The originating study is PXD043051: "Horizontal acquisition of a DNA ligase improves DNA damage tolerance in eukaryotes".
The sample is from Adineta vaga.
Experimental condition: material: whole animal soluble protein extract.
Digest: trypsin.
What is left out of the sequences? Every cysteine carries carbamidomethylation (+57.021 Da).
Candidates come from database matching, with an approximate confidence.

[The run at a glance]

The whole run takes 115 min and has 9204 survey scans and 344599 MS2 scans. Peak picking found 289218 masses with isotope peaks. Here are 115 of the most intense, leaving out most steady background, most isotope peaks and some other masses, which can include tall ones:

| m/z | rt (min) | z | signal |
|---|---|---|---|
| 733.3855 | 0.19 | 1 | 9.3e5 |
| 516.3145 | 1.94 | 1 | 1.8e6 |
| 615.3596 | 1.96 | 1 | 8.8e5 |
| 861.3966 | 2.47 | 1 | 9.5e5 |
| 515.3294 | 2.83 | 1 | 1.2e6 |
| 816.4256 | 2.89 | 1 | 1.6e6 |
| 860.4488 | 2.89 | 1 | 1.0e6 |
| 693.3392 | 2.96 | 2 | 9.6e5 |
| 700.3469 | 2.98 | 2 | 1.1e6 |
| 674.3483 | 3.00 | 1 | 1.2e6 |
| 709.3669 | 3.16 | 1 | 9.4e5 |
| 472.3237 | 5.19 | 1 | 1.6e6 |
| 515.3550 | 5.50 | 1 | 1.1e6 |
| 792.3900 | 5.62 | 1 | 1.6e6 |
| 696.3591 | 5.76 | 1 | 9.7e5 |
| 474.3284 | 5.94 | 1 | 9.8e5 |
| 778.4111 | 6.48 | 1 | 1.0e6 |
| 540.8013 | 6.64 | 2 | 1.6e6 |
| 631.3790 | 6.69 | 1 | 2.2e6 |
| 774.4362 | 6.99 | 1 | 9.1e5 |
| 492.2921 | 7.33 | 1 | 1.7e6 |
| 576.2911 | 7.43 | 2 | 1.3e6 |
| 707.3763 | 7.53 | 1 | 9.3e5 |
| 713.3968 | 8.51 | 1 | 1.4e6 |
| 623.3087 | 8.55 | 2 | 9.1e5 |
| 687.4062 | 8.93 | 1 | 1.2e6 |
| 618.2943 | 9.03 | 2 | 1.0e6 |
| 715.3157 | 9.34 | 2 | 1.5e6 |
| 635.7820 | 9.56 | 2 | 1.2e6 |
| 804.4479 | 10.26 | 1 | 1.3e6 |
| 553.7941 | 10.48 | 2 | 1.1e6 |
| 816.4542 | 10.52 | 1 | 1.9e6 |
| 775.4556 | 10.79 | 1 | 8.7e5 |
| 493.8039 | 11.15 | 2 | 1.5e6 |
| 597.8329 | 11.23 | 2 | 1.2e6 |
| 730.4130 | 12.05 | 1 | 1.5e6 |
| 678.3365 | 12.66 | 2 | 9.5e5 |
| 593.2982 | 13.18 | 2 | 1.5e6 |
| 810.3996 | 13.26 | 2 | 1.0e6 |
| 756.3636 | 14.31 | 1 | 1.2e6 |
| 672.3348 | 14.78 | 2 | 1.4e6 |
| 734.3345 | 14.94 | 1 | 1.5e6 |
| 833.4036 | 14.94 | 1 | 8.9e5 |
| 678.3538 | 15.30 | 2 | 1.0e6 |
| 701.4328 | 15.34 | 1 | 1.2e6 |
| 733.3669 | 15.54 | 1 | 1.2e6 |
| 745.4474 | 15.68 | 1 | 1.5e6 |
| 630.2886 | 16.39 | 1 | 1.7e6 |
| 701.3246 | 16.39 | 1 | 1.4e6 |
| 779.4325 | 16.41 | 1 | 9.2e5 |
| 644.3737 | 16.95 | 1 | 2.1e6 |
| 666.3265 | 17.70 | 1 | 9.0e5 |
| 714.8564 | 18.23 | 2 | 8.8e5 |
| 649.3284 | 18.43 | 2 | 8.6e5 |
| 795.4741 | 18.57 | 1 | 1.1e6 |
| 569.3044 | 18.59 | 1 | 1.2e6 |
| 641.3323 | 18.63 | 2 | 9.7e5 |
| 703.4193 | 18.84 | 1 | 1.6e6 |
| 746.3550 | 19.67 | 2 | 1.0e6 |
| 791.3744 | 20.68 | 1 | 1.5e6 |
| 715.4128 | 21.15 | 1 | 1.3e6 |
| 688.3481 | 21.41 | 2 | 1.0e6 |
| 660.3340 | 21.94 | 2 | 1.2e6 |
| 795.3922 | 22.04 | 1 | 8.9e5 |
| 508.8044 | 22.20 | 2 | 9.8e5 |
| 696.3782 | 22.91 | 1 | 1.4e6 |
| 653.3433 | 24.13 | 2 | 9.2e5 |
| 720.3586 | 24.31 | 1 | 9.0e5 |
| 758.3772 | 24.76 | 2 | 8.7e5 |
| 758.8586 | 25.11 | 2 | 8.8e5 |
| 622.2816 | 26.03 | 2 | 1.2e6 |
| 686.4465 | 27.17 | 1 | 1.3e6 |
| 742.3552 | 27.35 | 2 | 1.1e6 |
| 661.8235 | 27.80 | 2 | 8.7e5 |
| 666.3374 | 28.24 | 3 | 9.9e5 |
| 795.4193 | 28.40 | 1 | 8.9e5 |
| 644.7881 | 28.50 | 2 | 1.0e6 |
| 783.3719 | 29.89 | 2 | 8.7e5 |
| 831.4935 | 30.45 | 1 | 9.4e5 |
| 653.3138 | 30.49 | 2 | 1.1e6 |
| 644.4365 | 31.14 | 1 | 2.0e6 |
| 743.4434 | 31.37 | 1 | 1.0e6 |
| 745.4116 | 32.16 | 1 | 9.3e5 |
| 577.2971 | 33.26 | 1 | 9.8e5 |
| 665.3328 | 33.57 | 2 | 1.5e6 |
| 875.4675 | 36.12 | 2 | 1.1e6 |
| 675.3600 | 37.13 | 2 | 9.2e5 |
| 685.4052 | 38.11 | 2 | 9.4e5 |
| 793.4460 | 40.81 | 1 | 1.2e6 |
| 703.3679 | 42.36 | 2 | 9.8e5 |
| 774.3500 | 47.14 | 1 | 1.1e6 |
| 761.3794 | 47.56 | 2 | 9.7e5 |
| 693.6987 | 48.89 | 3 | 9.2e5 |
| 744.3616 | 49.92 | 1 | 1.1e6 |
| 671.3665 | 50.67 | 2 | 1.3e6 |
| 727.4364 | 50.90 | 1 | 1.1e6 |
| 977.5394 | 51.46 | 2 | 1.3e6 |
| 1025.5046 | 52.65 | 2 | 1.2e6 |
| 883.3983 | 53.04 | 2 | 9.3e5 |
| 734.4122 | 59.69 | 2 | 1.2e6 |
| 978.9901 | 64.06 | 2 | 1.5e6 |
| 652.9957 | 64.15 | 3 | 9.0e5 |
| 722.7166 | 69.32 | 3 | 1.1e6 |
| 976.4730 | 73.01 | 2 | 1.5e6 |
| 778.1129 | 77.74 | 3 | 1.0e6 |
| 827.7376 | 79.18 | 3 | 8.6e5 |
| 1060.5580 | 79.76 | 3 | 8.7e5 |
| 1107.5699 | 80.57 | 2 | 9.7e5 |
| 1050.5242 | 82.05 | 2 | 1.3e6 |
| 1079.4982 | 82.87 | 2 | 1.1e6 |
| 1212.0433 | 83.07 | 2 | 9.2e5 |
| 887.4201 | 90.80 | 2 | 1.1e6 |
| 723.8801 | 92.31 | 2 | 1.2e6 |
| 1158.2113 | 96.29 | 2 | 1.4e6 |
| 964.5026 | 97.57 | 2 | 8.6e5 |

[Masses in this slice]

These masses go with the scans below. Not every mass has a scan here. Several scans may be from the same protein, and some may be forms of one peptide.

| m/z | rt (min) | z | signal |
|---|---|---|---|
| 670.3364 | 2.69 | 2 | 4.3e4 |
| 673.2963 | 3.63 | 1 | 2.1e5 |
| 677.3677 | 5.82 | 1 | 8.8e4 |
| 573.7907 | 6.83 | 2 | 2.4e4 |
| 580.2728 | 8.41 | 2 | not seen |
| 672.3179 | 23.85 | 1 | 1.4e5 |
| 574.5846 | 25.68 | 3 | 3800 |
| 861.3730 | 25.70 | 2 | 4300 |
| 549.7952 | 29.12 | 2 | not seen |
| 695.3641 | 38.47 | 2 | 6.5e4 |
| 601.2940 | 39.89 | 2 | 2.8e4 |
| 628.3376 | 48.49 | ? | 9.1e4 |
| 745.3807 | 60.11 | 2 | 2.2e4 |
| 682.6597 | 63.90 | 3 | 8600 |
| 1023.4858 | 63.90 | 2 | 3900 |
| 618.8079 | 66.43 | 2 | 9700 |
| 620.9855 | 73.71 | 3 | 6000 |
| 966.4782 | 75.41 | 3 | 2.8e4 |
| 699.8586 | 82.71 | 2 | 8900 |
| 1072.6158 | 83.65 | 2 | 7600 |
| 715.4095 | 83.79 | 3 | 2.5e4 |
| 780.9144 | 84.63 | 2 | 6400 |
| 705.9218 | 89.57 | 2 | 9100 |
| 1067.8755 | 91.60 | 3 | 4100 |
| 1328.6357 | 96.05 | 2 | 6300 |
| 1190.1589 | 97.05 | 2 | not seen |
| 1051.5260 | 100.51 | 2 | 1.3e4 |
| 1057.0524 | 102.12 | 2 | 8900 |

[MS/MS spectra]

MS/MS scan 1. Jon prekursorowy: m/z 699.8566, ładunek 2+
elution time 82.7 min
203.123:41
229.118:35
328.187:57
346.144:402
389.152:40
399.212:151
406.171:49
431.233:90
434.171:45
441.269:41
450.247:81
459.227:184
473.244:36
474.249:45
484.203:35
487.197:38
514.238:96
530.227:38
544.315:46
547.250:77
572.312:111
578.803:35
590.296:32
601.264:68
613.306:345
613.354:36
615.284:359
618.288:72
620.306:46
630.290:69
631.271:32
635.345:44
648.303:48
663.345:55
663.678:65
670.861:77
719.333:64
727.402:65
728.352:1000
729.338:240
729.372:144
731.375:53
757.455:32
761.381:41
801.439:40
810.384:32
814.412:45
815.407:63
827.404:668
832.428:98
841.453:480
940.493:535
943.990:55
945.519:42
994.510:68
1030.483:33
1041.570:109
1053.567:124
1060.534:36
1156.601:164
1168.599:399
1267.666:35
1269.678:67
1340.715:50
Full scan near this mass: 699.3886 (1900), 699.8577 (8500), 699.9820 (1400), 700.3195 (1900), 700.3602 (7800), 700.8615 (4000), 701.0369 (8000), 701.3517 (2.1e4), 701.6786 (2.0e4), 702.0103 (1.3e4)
Possible identities:
* MVDLLVDYFQR, probability 0.99
Fragment annotation: 203.123 [a2]; 328.187 [int(VDL)]; 346.144 [b3]; 431.233 [a4]; 441.269 [int(VDLL)]; 450.247 [y3]; 459.227 [b4]; 544.315 [a5]; 572.312 [b5]; 613.306 [y4]; 810.384 [y6-NH3]; 827.404 [y6]; 940.493 [y7]; 1053.567 [y8]; 1168.599 [y9]; 1267.666 [y10]

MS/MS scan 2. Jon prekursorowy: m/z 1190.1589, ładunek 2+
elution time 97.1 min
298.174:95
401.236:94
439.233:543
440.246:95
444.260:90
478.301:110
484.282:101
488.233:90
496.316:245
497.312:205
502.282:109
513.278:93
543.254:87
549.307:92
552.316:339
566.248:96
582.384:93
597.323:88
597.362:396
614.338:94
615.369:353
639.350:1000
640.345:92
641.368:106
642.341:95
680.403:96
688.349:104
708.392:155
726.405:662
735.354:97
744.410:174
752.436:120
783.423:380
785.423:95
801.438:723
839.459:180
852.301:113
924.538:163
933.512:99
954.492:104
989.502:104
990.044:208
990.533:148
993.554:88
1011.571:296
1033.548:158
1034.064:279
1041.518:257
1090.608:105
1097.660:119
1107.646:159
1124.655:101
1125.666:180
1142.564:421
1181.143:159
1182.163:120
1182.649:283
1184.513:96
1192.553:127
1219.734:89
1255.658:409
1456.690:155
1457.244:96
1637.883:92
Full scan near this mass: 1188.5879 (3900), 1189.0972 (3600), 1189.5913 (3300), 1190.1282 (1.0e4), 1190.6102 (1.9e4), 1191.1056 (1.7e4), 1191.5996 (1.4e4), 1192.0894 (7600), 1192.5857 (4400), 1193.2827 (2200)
Possible identities:
* SILSITEGPLILTSDSLSLYTR, probability 0.99
Fragment annotation: 401.236 [b4]; 439.233 [y3]; 496.316 [b5-H2O]; 552.316 [y4]; 597.362 [b6-H2O]; 615.369 [b6]; 639.350 [y5]; 726.405 [b7-H2O]; 744.410 [b7]; 752.436 [y6]; 783.423 [b8-H2O]; 801.438 [b8]; 839.459 [y7]; 933.512 [y17(2+)]; 954.492 [y8]; 990.044 [y18(2+)]; 993.554 [b10-H2O]; 1011.571 [b10]; 1033.548 [y19(2+)]; 1041.518 [y9]; 1124.655 [b11]; 1142.564 [y10]; 1181.143 [precursor-H2O(2+)]; 1219.734 [b12-H2O]; 1255.658 [y11]

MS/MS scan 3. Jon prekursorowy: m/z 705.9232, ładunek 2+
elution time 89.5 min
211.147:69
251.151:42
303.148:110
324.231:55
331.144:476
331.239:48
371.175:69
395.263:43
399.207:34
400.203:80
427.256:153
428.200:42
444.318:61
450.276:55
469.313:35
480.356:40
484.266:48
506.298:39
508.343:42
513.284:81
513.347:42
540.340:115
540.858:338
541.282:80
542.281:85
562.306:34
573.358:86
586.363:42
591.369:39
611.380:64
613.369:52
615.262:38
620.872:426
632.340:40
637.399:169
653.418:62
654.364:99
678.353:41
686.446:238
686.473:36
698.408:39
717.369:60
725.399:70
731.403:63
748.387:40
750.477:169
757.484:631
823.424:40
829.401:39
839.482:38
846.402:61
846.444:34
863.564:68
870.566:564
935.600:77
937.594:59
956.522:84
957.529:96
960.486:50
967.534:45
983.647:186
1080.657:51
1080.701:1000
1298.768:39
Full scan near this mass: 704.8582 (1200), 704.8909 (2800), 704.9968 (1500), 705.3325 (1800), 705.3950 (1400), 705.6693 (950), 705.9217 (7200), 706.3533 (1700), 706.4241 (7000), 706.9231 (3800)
Possible identities:
* IGCPLLALEILAK, probability 0.99
Fragment annotation: 211.147 [int(PL)]; 303.148 [a3]; 324.231 [int(PLL)]; 331.144 [b3]; 331.239 [y3]; 371.175 [int(CPL)]; 395.263 [int(PLLA)]; 400.203 [a4]; 427.256 [int(LALE)]; 428.200 [b4]; 444.318 [y4]; 513.284 [a5]; 540.858 [y10(2+)]; 541.282 [b5]; 573.358 [y5]; 620.872 [y11(2+)]; 654.364 [b6]; 686.446 [y6]; 725.399 [b7]; 757.484 [y7]; 870.566 [y8]; 967.534 [b9]; 983.647 [y9]; 1080.701 [y10]

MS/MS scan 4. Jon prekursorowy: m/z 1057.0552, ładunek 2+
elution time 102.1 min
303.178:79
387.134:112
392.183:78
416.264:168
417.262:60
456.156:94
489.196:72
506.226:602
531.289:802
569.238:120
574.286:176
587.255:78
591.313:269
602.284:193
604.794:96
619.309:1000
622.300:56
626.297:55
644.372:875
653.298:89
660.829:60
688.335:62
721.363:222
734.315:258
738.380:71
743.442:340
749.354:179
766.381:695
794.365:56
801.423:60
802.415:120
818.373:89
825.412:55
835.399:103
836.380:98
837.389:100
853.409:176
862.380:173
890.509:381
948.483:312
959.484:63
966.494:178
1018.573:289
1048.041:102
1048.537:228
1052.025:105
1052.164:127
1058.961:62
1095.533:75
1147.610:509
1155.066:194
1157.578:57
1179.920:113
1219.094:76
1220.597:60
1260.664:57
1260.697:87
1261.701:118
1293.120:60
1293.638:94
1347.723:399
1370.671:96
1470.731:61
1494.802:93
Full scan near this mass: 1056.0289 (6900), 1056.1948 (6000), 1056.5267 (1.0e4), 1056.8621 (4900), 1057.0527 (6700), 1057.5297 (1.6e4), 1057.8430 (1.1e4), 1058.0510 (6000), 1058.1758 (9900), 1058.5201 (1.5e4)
Possible identities: no peptide assigned

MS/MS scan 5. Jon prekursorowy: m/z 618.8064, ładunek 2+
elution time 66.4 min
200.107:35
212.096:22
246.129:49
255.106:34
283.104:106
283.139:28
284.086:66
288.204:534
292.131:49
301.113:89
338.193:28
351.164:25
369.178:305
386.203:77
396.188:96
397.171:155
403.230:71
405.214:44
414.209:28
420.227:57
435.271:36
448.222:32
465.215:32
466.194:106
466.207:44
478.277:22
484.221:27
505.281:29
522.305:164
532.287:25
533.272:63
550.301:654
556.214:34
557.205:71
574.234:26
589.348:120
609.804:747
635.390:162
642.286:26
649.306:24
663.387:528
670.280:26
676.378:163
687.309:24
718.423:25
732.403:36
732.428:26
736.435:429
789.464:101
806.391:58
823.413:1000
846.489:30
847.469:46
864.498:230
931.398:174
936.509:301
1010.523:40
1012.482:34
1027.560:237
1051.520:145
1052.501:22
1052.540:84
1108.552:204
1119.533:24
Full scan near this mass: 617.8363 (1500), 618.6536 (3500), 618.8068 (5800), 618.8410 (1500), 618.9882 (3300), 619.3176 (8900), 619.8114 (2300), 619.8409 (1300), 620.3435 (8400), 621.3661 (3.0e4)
Possible identities:
* QGDICIFDLR, probability 0.99
Fragment annotation: 283.104 [b3-H2O]; 284.086 [b3-NH3]; 288.204 [y2]; 301.113 [b3]; 386.203 [y3-NH3]; 396.188 [b4-H2O]; 397.171 [b4-NH3]; 403.230 [y3]; 532.287 [y4-H2O]; 533.272 [y4-NH3]; 550.301 [y4]; 556.214 [b5-H2O]; 557.205 [b5-NH3]; 574.234 [b5]; 609.804 [precursor-H2O(2+)]; 663.387 [y5]; 670.280 [b6-NH3]; 687.309 [b6]; 806.391 [y6-NH3]; 823.413 [y6]; 931.398 [b8-H2O]; 936.509 [y7]; 1051.520 [y8]; 1108.552 [y9]

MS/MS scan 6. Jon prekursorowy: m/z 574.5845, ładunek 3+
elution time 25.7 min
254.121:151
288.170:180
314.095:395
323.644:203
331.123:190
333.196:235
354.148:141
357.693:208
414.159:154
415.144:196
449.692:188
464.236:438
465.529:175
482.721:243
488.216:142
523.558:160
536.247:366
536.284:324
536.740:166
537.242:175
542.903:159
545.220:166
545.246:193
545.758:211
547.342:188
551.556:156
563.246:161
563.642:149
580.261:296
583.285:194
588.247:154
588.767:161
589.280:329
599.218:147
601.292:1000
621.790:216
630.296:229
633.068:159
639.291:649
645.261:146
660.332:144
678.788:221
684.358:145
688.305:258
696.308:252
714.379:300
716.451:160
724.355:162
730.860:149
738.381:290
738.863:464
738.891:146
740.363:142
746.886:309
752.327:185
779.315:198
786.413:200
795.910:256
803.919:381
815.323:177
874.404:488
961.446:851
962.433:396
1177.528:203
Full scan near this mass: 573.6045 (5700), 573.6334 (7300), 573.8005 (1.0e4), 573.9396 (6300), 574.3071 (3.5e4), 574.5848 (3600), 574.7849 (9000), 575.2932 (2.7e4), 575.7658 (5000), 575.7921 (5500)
Possible identities:
* SNENTSQSCIHMWK, probability 0.99
Fragment annotation: 314.095 [b3-NH3]; 331.123 [b3]; 333.196 [y2]; 357.693 [y5(2+)]; 464.236 [y3]; 536.247 [y8-H2O(2+)]; 536.740 [y8-NH3(2+)]; 537.242 [y8-NH3(2+)+i]; 545.246 [y8(2+)]; 580.261 [y9-NH3(2+)]; 583.285 [y4-H2O]; 588.767 [y9(2+)]; 601.292 [y4]; 630.296 [y10-H2O(2+)]; 639.291 [y10(2+)]; 696.308 [y11(2+)]; 714.379 [y5]; 752.327 [y12-NH3(2+)]; 779.315 [b13-H2O(2+)]; 874.404 [y6]; 961.446 [y7]

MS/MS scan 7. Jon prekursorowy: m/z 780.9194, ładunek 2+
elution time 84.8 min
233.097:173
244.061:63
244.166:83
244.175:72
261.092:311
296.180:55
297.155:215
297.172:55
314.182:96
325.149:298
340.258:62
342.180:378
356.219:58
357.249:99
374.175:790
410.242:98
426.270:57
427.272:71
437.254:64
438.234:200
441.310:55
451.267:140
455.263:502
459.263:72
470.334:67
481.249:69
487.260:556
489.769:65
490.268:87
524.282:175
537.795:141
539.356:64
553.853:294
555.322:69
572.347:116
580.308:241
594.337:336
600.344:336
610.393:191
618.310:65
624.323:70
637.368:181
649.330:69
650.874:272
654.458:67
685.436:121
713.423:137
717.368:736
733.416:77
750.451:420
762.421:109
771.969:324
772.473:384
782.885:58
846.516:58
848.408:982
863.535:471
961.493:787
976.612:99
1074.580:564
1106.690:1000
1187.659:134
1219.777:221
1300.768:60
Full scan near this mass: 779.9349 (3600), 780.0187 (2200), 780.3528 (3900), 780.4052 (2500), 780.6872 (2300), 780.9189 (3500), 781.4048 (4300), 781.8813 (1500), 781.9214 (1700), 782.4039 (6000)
Possible identities:
* MELLLLMHELYR, probability 0.99
Fragment annotation: 233.097 [a2]; 261.092 [b2]; 340.258 [int(LLL)]; 356.219 [int(ELL)]; 374.175 [b3]; 451.267 [y3]; 459.263 [a4]; 481.249 [y7(2+)]; 487.260 [b4]; 537.795 [y8(2+)]; 572.347 [a5]; 580.308 [y4]; 594.337 [y9(2+)]; 600.344 [b5]; 650.874 [y10(2+)]; 685.436 [a6]; 713.423 [b6]; 717.368 [y5]; 848.408 [y6]; 961.493 [y7]; 1074.580 [y8]; 1187.659 [y9]

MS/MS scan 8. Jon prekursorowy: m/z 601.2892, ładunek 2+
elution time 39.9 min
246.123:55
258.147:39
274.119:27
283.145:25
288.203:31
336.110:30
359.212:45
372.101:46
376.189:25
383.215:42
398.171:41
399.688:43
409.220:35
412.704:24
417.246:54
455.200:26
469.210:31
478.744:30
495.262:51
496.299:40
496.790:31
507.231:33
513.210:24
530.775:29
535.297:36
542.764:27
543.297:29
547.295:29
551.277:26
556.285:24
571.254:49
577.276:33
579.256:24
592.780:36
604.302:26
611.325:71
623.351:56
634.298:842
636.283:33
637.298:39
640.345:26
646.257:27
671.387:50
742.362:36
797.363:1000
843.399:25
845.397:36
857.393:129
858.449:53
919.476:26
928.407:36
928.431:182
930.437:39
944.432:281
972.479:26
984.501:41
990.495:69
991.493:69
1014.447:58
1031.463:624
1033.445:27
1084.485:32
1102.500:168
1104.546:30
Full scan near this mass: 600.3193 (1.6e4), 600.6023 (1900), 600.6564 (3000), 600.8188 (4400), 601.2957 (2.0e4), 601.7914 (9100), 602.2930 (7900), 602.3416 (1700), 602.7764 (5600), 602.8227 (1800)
Possible identities:
* VASFYGCELR, probability 0.99
Fragment annotation: 258.147 [b3]; 288.203 [y2]; 398.171 [int(SFY)]; 417.246 [y3]; 469.210 [int(ASFY)]; 507.231 [y8-H2O(2+)]; 577.276 [y4]; 592.780 [precursor-NH3(2+)]; 634.298 [y5]; 797.363 [y6]; 944.432 [y7]; 1031.463 [y8]; 1084.485 [y9-H2O]; 1102.500 [y9]

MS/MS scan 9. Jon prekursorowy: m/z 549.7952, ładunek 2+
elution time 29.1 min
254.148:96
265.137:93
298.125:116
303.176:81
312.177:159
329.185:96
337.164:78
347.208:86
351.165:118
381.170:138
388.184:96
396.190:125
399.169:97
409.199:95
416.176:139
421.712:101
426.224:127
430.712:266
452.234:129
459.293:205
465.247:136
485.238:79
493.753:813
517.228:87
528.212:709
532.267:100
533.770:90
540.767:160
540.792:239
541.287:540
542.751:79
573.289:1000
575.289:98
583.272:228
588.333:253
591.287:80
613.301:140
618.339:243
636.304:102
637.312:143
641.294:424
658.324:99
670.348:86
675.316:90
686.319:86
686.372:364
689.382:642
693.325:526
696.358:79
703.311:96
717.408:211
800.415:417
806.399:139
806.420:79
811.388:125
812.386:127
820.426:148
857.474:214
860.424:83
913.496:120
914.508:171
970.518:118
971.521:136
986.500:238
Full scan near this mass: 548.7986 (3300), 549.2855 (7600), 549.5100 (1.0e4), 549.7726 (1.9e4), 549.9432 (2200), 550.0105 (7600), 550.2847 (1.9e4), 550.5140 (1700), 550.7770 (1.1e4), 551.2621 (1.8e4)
Possible identities:
* QGLNIFNHR, probability 0.99
Fragment annotation: 312.177 [y2]; 396.190 [b4-NH3]; 409.199 [y3-NH3]; 426.224 [y3]; 540.792 [precursor-H2O(2+)]; 573.289 [y4]; 686.372 [y5]; 800.415 [y6]; 913.496 [y7]; 970.518 [y8]; 971.521 [y8+i]

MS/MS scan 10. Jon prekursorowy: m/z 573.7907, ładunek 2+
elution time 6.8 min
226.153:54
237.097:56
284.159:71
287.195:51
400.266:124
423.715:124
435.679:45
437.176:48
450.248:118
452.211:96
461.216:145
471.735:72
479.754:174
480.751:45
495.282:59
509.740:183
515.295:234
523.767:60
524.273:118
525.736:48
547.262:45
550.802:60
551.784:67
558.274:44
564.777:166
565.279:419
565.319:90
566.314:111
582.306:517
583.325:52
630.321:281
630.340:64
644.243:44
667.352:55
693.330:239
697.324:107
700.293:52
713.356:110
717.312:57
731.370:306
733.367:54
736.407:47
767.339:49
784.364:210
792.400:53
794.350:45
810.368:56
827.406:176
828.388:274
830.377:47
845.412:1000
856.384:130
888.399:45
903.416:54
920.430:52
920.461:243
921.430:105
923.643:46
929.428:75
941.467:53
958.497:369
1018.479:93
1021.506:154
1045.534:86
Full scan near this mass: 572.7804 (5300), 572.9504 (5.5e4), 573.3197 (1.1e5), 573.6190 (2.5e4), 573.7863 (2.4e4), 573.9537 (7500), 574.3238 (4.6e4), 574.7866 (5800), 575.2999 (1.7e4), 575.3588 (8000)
Possible identities:
* KPHSDPFYR, probability 0.99
Fragment annotation: 226.153 [b2]; 450.248 [b4]; 452.211 [y7-H2O(2+)]; 461.216 [y7(2+)]; 509.740 [y8(2+)]; 547.262 [b5-H2O]; 564.777 [precursor-H2O(2+)]; 565.279 [b5]; 582.306 [y4]; 697.324 [y5]; 767.339 [y6-NH3]; 784.364 [y6]; 903.416 [y7-H2O]; 921.430 [y7]; 1018.479 [y8]

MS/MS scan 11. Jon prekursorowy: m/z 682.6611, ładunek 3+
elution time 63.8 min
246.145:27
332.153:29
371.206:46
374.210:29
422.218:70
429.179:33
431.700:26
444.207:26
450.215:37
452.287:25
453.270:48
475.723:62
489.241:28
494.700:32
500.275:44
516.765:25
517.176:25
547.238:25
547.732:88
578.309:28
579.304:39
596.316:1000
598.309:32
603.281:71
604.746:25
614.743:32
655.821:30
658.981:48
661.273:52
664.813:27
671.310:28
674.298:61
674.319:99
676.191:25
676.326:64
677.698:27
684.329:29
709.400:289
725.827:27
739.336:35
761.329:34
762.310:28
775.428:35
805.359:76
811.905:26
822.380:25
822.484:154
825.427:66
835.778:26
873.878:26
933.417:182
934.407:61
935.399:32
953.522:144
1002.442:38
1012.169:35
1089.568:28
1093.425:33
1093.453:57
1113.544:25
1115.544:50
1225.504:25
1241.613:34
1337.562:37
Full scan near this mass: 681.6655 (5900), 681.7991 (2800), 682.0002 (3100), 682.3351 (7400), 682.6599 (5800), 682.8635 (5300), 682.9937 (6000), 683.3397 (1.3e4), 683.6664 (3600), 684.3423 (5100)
Possible identities:
* APYLDNMQCMLIPQSHK, probability 0.99
Fragment annotation: 371.206 [y3]; 374.210 [int(PYL)]; 452.287 [int(LIPQ)]; 578.309 [y5-H2O]; 596.316 [y5]; 603.281 [int(PYLDN)]; 658.981 [y16(3+)]; 674.319 [b6]; 709.400 [y6]; 805.359 [b7]; 822.484 [y7]; 933.417 [b8]; 953.522 [y8]; 1093.453 [b9]; 1113.544 [y9]; 1241.613 [y10]; 1337.562 [b11]

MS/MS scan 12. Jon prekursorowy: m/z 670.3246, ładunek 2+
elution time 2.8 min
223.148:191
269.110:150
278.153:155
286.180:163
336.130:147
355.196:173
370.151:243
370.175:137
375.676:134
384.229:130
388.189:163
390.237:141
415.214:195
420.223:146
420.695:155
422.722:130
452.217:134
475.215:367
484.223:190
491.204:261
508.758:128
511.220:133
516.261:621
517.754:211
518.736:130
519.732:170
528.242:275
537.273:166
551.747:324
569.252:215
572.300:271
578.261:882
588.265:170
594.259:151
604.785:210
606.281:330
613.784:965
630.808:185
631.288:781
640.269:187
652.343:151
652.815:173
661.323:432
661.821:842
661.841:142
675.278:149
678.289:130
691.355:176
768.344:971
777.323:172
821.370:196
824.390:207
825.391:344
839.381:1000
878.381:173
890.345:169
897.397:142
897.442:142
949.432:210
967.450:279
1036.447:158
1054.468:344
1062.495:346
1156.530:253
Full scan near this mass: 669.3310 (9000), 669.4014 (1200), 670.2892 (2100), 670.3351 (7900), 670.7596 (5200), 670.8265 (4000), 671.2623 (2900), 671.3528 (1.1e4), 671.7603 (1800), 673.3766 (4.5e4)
Possible identities: not identified

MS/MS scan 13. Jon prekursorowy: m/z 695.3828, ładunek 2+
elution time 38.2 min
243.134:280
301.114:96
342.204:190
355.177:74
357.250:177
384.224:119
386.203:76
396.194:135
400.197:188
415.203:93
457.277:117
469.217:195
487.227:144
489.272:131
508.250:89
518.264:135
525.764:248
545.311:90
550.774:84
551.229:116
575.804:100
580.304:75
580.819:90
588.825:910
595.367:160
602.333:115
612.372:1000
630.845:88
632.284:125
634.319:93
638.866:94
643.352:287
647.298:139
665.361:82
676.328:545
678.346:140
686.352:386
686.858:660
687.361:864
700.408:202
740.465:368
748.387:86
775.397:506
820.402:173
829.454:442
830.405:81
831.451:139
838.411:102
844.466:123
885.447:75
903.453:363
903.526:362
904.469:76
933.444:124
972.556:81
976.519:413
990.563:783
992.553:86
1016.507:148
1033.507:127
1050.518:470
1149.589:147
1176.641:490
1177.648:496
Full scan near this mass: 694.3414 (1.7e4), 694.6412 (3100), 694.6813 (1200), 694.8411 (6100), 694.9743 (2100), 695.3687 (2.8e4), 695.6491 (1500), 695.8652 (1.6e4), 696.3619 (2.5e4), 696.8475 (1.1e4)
Possible identities:
* NVWSYKPASPIK, probability 0.99
Fragment annotation: 357.250 [y3]; 384.224 [int(KPAS)]; 400.197 [b3]; 469.217 [b4-H2O]; 487.227 [b4]; 508.250 [b9-H2O(2+)]; 580.304 [y10-NH3(2+)]; 588.825 [y10(2+)]; 612.372 [y6]; 632.284 [b5-H2O]; 686.858 [precursor-NH3(2+)]; 687.361 [precursor-NH3(2+)+i]; 740.465 [y7]; 903.526 [y8]; 972.556 [y9-H2O]; 990.563 [y9]; 1033.507 [b9]; 1176.641 [y10]; 1177.648 [y10+i]
Apparently also in the isolation window: ELVFQVEEDRK (2+), giving 243.134 [b2]; 342.204 [b3]; 489.272 [b4]; 676.328 [y5]; 775.397 [y6]; 903.453 [y7]; 1050.518 [y8]; 1149.589 [y9]

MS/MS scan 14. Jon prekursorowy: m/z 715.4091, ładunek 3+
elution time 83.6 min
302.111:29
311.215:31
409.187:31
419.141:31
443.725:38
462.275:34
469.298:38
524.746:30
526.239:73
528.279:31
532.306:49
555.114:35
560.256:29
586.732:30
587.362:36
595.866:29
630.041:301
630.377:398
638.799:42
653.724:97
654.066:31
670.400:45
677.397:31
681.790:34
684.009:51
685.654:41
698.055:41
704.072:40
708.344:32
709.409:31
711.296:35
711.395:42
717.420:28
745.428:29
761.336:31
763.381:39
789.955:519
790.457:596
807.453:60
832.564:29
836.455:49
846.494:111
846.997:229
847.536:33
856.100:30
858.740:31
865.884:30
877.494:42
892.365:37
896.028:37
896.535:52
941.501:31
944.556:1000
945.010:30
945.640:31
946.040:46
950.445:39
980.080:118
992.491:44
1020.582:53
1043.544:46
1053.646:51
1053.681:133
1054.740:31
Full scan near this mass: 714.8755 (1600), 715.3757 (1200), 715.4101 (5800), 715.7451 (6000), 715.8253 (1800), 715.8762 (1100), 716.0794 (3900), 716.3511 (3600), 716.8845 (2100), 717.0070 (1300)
Possible identities:
* NAAPVLPQYHPTLLLELVR, probability 0.90
Fragment annotation: 469.298 [int(LLLE)]; 526.239 [int(PQYH)]; 595.866 [y10(2+)]; 630.041 [y16(3+)]; 630.377 [y16(3+)+i]; 677.397 [y11(2+)]; 709.409 [precursor-H2O(3+)]; 789.955 [y13(2+)]; 790.457 [y13(2+)+i]; 846.494 [y14(2+)]; 896.028 [y15(2+)]; 896.535 [y15(2+)+i]; 944.556 [y16(2+)]; 980.080 [y17(2+)]

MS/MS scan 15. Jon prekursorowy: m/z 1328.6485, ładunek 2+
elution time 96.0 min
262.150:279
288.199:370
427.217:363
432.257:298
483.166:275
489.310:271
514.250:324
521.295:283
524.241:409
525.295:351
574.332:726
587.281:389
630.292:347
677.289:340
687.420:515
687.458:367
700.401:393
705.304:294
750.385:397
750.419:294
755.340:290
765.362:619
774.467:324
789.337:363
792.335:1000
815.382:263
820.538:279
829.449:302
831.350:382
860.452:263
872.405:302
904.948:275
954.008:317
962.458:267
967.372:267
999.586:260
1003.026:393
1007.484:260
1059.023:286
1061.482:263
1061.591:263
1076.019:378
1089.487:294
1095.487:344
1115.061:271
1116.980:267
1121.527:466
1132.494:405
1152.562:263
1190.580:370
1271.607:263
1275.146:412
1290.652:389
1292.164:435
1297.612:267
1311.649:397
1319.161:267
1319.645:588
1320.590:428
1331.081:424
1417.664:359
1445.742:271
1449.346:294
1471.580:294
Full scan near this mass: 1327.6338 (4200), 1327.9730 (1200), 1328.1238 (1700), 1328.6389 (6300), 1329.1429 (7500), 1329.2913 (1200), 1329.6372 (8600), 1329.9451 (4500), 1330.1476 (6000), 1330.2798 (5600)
Possible identities:
* DPESIYSFCLNSMNPTLLAAGLSR, probability 0.90
Fragment annotation: 262.150 [y2]; 432.257 [y4]; 524.241 [b5-H2O]; 574.332 [y6]; 687.420 [y7]; 705.304 [b6]; 792.335 [b7]; 1319.645 [precursor-H2O(2+)]

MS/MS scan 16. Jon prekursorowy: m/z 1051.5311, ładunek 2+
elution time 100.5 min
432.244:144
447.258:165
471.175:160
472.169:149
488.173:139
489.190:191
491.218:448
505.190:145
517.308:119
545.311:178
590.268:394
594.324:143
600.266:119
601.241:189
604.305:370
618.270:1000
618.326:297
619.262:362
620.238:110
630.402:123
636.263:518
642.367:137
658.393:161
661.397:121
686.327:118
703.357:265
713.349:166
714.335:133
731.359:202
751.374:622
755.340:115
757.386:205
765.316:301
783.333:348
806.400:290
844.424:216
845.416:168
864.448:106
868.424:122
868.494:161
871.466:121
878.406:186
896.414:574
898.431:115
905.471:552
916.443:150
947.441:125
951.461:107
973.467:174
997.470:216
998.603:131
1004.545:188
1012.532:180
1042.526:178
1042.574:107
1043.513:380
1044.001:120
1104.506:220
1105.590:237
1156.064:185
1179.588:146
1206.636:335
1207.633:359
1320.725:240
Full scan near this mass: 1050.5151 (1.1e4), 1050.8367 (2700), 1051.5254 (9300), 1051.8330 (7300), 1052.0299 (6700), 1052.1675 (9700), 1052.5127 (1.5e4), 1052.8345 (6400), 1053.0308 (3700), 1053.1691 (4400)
Possible identities: no reliable match

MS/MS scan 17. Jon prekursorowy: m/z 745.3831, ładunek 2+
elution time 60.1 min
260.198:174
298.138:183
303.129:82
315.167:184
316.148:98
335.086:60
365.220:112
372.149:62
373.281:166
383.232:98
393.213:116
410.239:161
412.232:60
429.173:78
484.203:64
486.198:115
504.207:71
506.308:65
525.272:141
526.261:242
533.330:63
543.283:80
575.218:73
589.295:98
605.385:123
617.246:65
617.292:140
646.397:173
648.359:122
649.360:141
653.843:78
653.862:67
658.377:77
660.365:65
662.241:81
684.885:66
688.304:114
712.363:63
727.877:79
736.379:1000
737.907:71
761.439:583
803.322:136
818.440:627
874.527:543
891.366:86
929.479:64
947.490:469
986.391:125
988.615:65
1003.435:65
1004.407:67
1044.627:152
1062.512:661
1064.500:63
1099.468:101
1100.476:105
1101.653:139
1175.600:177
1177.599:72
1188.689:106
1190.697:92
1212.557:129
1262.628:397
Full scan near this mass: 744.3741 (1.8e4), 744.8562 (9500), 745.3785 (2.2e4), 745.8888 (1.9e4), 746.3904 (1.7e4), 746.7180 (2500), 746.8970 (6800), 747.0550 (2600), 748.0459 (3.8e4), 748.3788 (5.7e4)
Possible identities:
* QVTVDEGDCIILK, probability 0.99
Fragment annotation: 260.198 [y2]; 373.281 [y3]; 410.239 [b4-H2O]; 525.272 [b5-H2O]; 543.283 [b5]; 646.397 [y5]; 736.379 [precursor-H2O(2+)]; 818.440 [y7]; 929.479 [y8-H2O]; 947.490 [y8]; 986.391 [b9-H2O]; 1004.407 [b9]; 1062.512 [y9]; 1099.468 [b10-H2O]; 1100.476 [b10-NH3]; 1212.557 [b11-H2O]; 1262.628 [y11]

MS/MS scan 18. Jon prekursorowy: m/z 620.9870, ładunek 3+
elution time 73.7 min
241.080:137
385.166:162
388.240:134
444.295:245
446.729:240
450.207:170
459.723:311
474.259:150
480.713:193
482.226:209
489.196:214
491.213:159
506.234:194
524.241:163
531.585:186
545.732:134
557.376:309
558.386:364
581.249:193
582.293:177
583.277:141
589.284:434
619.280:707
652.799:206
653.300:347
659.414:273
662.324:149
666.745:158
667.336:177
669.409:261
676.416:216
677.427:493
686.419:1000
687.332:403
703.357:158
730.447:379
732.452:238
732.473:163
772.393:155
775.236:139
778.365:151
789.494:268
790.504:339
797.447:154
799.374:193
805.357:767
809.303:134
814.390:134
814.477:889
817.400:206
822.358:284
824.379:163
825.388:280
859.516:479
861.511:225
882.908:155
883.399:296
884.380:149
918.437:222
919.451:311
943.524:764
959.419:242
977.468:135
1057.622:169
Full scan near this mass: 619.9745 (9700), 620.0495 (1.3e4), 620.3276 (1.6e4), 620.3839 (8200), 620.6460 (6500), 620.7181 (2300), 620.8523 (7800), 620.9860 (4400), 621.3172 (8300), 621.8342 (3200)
Possible identities:
* HHLACWLEQEIGVIR, probability 0.99
Fragment annotation: 444.295 [y4]; 459.723 [b7(2+)]; 524.241 [b8(2+)]; 557.376 [y5]; 619.280 [b5]; 652.799 [b10(2+)]; 686.419 [y6]; 778.365 [b13-H2O(2+)]; 797.447 [y7-NH3]; 805.357 [b6]; 814.477 [y7]; 918.437 [b7]; 943.524 [y8]

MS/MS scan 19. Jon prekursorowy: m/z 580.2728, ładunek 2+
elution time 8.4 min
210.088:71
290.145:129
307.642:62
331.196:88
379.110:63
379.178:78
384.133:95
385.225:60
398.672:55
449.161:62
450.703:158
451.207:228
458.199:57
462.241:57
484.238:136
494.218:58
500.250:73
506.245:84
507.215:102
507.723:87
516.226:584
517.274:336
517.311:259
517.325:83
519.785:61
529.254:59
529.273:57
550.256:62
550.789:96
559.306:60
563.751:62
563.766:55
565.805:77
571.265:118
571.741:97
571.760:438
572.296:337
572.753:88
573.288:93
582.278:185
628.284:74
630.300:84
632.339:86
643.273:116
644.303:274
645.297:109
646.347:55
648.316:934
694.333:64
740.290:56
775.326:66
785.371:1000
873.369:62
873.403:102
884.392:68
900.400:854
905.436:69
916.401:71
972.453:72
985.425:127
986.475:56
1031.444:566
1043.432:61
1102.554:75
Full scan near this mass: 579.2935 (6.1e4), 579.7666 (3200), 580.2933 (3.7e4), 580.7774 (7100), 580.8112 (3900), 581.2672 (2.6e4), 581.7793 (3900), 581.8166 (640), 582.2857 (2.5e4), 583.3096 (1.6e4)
Possible identities:
* KMDHMNLDR, probability 0.99
Fragment annotation: 290.145 [y2]; 384.133 [int(MDH)]; 385.225 [y3-H2O]; 450.703 [y7(2+)]; 494.218 [b4-H2O]; 500.250 [y4-NH3]; 507.215 [y8-H2O(2+)]; 516.226 [y8(2+)]; 517.274 [y4]; 571.265 [precursor-H2O(2+)]; 571.760 [precursor-NH3(2+)]; 630.300 [y5-H2O]; 643.273 [b5]; 648.316 [y5]; 740.290 [b6-NH3]; 785.371 [y6]; 900.400 [y7]; 985.425 [b8]; 1031.444 [y8]

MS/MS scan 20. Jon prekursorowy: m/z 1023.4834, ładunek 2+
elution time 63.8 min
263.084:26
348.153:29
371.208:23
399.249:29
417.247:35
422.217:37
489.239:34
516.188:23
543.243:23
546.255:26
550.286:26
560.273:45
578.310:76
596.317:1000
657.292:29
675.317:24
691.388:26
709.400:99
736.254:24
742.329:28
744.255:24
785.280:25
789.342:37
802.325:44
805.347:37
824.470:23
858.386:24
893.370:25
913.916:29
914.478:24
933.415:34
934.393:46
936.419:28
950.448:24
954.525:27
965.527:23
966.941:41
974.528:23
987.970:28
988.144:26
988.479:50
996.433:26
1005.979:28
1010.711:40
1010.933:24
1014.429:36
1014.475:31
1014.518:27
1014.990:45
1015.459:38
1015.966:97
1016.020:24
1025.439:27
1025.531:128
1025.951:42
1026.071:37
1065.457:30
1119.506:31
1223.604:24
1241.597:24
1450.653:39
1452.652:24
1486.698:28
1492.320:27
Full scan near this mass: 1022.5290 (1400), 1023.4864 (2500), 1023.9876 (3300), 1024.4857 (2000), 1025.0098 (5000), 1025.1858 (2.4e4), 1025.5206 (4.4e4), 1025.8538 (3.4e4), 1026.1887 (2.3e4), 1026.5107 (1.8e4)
Same neutral mass as scan 11, at another charge and at about the same time. Recurring here: scan 11's b7, b8, y3, y5 and y6.
Possible identities:
* APYLDNMQCMLIPQSHK, probability 0.99
Fragment annotation: 371.208 [y3]; 489.239 [int(PYLD)]; 560.273 [b5]; 578.310 [y5-H2O]; 596.317 [y5]; 657.292 [b6-NH3]; 691.388 [y6-H2O]; 709.400 [y6]; 805.347 [b7]; 933.415 [b8]; 987.970 [y16(2+)]; 988.479 [y16(2+)+i]; 1014.475 [precursor-H2O(2+)]; 1223.604 [y10-H2O]; 1450.653 [b12]; 1486.698 [y12]

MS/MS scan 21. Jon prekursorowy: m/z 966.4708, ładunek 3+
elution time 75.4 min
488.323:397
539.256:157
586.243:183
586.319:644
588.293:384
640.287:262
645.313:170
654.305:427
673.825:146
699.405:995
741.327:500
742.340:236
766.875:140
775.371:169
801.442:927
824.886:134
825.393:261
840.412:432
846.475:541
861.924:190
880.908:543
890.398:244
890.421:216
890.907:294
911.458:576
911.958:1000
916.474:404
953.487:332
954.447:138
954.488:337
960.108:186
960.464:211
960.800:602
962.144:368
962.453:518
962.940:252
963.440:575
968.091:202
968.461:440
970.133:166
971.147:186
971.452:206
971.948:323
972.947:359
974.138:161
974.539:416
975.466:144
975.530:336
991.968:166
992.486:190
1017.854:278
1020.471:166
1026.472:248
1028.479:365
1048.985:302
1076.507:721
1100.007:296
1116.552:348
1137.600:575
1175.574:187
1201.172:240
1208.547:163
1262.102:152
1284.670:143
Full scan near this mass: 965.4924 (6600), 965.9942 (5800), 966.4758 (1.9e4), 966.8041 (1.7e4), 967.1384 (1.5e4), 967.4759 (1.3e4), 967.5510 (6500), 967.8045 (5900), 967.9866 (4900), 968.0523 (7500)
Possible identities:
* FTPHHGSLSDIDINNMYLVTCGFTR with an M+2 precursor, probability 0.85
Fragment annotation: 640.287 [y5]; 654.305 [b12(2+)]; 741.327 [y6]; 824.886 [b15(2+)]; 825.393 [b15(2+)+i]; 840.412 [y7]; 890.398 [b16(2+)]; 890.907 [b16(2+)+i]; 953.487 [y8]; 954.488 [y8+i]; 960.108 [precursor-NH3(3+)]; 962.940 [b17-H2O(2+)]; 963.440 [b17-NH3(2+)]; 971.948 [b17(2+)]; 1028.479 [b18(2+)]; 1116.552 [y9]; 1208.547 [b21(2+)]

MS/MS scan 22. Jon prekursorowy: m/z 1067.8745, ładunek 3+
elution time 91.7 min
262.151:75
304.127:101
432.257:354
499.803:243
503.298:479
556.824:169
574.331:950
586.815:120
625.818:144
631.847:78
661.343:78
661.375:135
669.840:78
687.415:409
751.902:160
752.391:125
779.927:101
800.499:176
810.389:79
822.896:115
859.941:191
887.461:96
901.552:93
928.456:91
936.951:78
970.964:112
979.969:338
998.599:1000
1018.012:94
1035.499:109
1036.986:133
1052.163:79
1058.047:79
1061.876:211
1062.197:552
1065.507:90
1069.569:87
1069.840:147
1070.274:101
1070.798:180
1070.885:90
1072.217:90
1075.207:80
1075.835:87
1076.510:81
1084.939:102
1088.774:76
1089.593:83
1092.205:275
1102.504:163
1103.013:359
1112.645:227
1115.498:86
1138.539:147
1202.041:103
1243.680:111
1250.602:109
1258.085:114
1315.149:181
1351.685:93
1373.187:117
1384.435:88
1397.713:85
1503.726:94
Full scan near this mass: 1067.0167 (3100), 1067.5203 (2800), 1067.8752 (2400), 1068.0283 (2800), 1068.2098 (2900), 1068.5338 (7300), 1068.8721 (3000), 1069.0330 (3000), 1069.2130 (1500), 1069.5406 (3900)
Compared with scan 15, this peptide measures about 545.32 Da heavier. Shared peaks include scan 15's y2, y4, y6 and y7.
Possible identities:
* IIYRDPESIYSFCLNSMNPTLLAAGLSR, probability 0.99
Fragment annotation: 262.151 [y2]; 432.257 [y4]; 499.803 [y10(2+)]; 503.298 [y5]; 556.824 [y11(2+)]; 574.331 [y6]; 625.818 [b10(2+)]; 661.375 [b5]; 687.415 [y7]; 800.499 [y8]; 822.896 [b13(2+)]; 887.461 [b7]; 901.552 [y9]; 970.964 [b16-H2O(2+)]; 979.969 [b16(2+)]; 998.599 [y10]; 1036.986 [b17-NH3(2+)]; 1061.876 [precursor-H2O(3+)]; 1062.197 [precursor-NH3(3+)]; 1069.569 [b9-H2O]; 1102.504 [b18(2+)]; 1103.013 [b18(2+)+i]; 1112.645 [y11]; 1243.680 [y12]

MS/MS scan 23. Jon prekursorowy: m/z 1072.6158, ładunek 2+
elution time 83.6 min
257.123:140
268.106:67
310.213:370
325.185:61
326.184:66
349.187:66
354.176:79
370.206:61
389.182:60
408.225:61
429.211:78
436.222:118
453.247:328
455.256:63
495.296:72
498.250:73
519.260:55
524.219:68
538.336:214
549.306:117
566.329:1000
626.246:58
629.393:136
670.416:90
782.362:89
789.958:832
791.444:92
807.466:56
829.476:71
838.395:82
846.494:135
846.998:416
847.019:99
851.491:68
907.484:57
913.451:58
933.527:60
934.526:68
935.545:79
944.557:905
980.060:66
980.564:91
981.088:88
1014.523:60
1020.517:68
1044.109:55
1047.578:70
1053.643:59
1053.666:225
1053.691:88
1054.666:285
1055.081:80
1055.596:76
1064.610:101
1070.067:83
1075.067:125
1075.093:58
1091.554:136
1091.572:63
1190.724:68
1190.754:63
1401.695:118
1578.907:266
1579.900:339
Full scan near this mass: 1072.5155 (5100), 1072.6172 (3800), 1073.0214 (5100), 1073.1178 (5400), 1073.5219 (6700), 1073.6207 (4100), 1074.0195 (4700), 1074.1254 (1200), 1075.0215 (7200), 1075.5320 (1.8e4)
The same neutral mass as scan 14, in a different charge state and at about the same time. Recurring here: scan 14's y13(2+), y14(2+), y16(2+) and y17(2+).
Possible identities:
* NAAPVLPQYHPTLLLELVR, probability 0.99
Fragment annotation: 257.123 [b3]; 310.213 [int(PVL)]; 326.184 [a4]; 354.176 [b4]; 389.182 [int(PQY)]; 436.222 [b5-NH3]; 453.247 [b5]; 538.336 [a6]; 549.306 [b6-NH3]; 566.329 [b6]; 629.393 [y5]; 789.958 [y13(2+)]; 791.444 [b8]; 846.494 [y14(2+)]; 935.545 [y16-H2O(2+)]; 944.557 [y16(2+)]; 980.060 [y17(2+)]; 980.564 [y17(2+)+i]; 1053.666 [y9]; 1054.666 [y9+i]; 1091.572 [b10]; 1190.724 [y10]; 1578.907 [y13]; 1579.900 [y13+i]

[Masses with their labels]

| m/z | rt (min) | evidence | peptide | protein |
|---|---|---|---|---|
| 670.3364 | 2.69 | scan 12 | unknown | - |
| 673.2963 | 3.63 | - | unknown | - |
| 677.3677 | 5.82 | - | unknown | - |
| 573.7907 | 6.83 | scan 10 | KPHSDPFYR | a variant or close relative of RAVE complex protein Rav1 C-terminal domain-containing protein (A0A814G990) |
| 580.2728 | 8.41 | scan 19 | KMDHMNLDR | PAN2-PAN3 deadenylation complex catalytic subunit PAN2 N-terminal domain-containing protein (A0A815CH06) |
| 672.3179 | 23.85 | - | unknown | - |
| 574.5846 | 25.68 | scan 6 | SNENTSQSCIHMWK | RAVE complex protein Rav1 C-terminal domain-containing protein (A0A814G990) |
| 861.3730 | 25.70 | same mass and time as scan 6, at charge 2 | SNENTSQSCIHMWK | RAVE complex protein Rav1 C-terminal domain-containing protein (A0A814G990) |
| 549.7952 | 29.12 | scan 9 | QGLNIFNHR | a variant or close relative of PAN2-PAN3 deadenylation complex catalytic subunit PAN2 N-terminal domain-containing protein (A0A815CH06) |
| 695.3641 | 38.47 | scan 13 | NVWSYKPASPIK | a variant or close relative of RAVE complex protein Rav1 C-terminal domain-containing protein (A0A814G990) |
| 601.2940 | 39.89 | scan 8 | VASFYGCELR | PAN2-PAN3 deadenylation complex catalytic subunit PAN2 N-terminal domain-containing protein (A0A815CH06) |
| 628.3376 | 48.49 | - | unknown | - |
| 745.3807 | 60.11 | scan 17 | QVTVDEGDCIILK | PAN2-PAN3 deadenylation complex catalytic subunit PAN2 N-terminal domain-containing protein (A0A815CH06) |
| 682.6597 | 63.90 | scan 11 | APYLDNMQCMLIPQSHK | PAN2-PAN3 deadenylation complex catalytic subunit PAN2 N-terminal domain-containing protein (A0A815CH06) |
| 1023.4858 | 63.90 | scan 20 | APYLDNMQCMLIPQSHK | PAN2-PAN3 deadenylation complex catalytic subunit PAN2 N-terminal domain-containing protein (A0A815CH06) |
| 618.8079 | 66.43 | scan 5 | QGDICIFDLR | RAVE complex protein Rav1 C-terminal domain-containing protein (A0A814G990) |
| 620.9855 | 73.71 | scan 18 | HHLACWLEQEIGVIR | RAVE complex protein Rav1 C-terminal domain-containing protein (A0A814G990) |
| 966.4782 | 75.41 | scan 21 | FTPHHGSLSDIDINNMYLVTCGFTR with an M+2 precursor | PAN2-PAN3 deadenylation complex catalytic subunit PAN2 N-terminal domain-containing protein (A0A815CH06) |
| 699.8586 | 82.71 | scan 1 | MVDLLVDYFQR | RAVE complex protein Rav1 C-terminal domain-containing protein (A0A814G990) |
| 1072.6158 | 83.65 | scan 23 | NAAPVLPQYHPTLLLELVR | RAVE complex protein Rav1 C-terminal domain-containing protein (A0A814G990) |
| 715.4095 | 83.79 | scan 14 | NAAPVLPQYHPTLLLELVR | RAVE complex protein Rav1 C-terminal domain-containing protein (A0A814G990) |
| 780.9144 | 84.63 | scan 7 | MELLLLMHELYR | RAVE complex protein Rav1 C-terminal domain-containing protein (A0A814G990) |
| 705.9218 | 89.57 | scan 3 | IGCPLLALEILAK | RAVE complex protein Rav1 C-terminal domain-containing protein (A0A814G990) |
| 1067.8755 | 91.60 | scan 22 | IIYRDPESIYSFCLNSMNPTLLAAGLSR | RAVE complex protein Rav1 C-terminal domain-containing protein (A0A814G990) |
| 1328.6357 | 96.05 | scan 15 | DPESIYSFCLNSMNPTLLAAGLSR | RAVE complex protein Rav1 C-terminal domain-containing protein (A0A814G990) |
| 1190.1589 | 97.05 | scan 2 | SILSITEGPLILTSDSLSLYTR | a variant or close relative of PAN2-PAN3 deadenylation complex catalytic subunit PAN2 N-terminal domain-containing protein (A0A815CH06) |
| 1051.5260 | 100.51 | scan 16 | unknown | - |
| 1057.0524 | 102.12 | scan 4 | unknown | - |

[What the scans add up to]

- Scans 1, 3, 5, 6, 7, 10, 13, 14, 15, 18, 22 and 23: 11 peptides of RAVE complex protein Rav1 C-terminal domain-containing protein (EDS130_LOCUS14580, A0A814G990, Adineta ricciae) or of its close relatives.
- Scans 2, 8, 9, 11, 17, 19, 20 and 21: 7 peptides of PAN2-PAN3 deadenylation complex catalytic subunit PAN2 N-terminal domain-containing protein (EDS130_LOCUS29720, A0A815CH06, Adineta ricciae) or of its close relatives.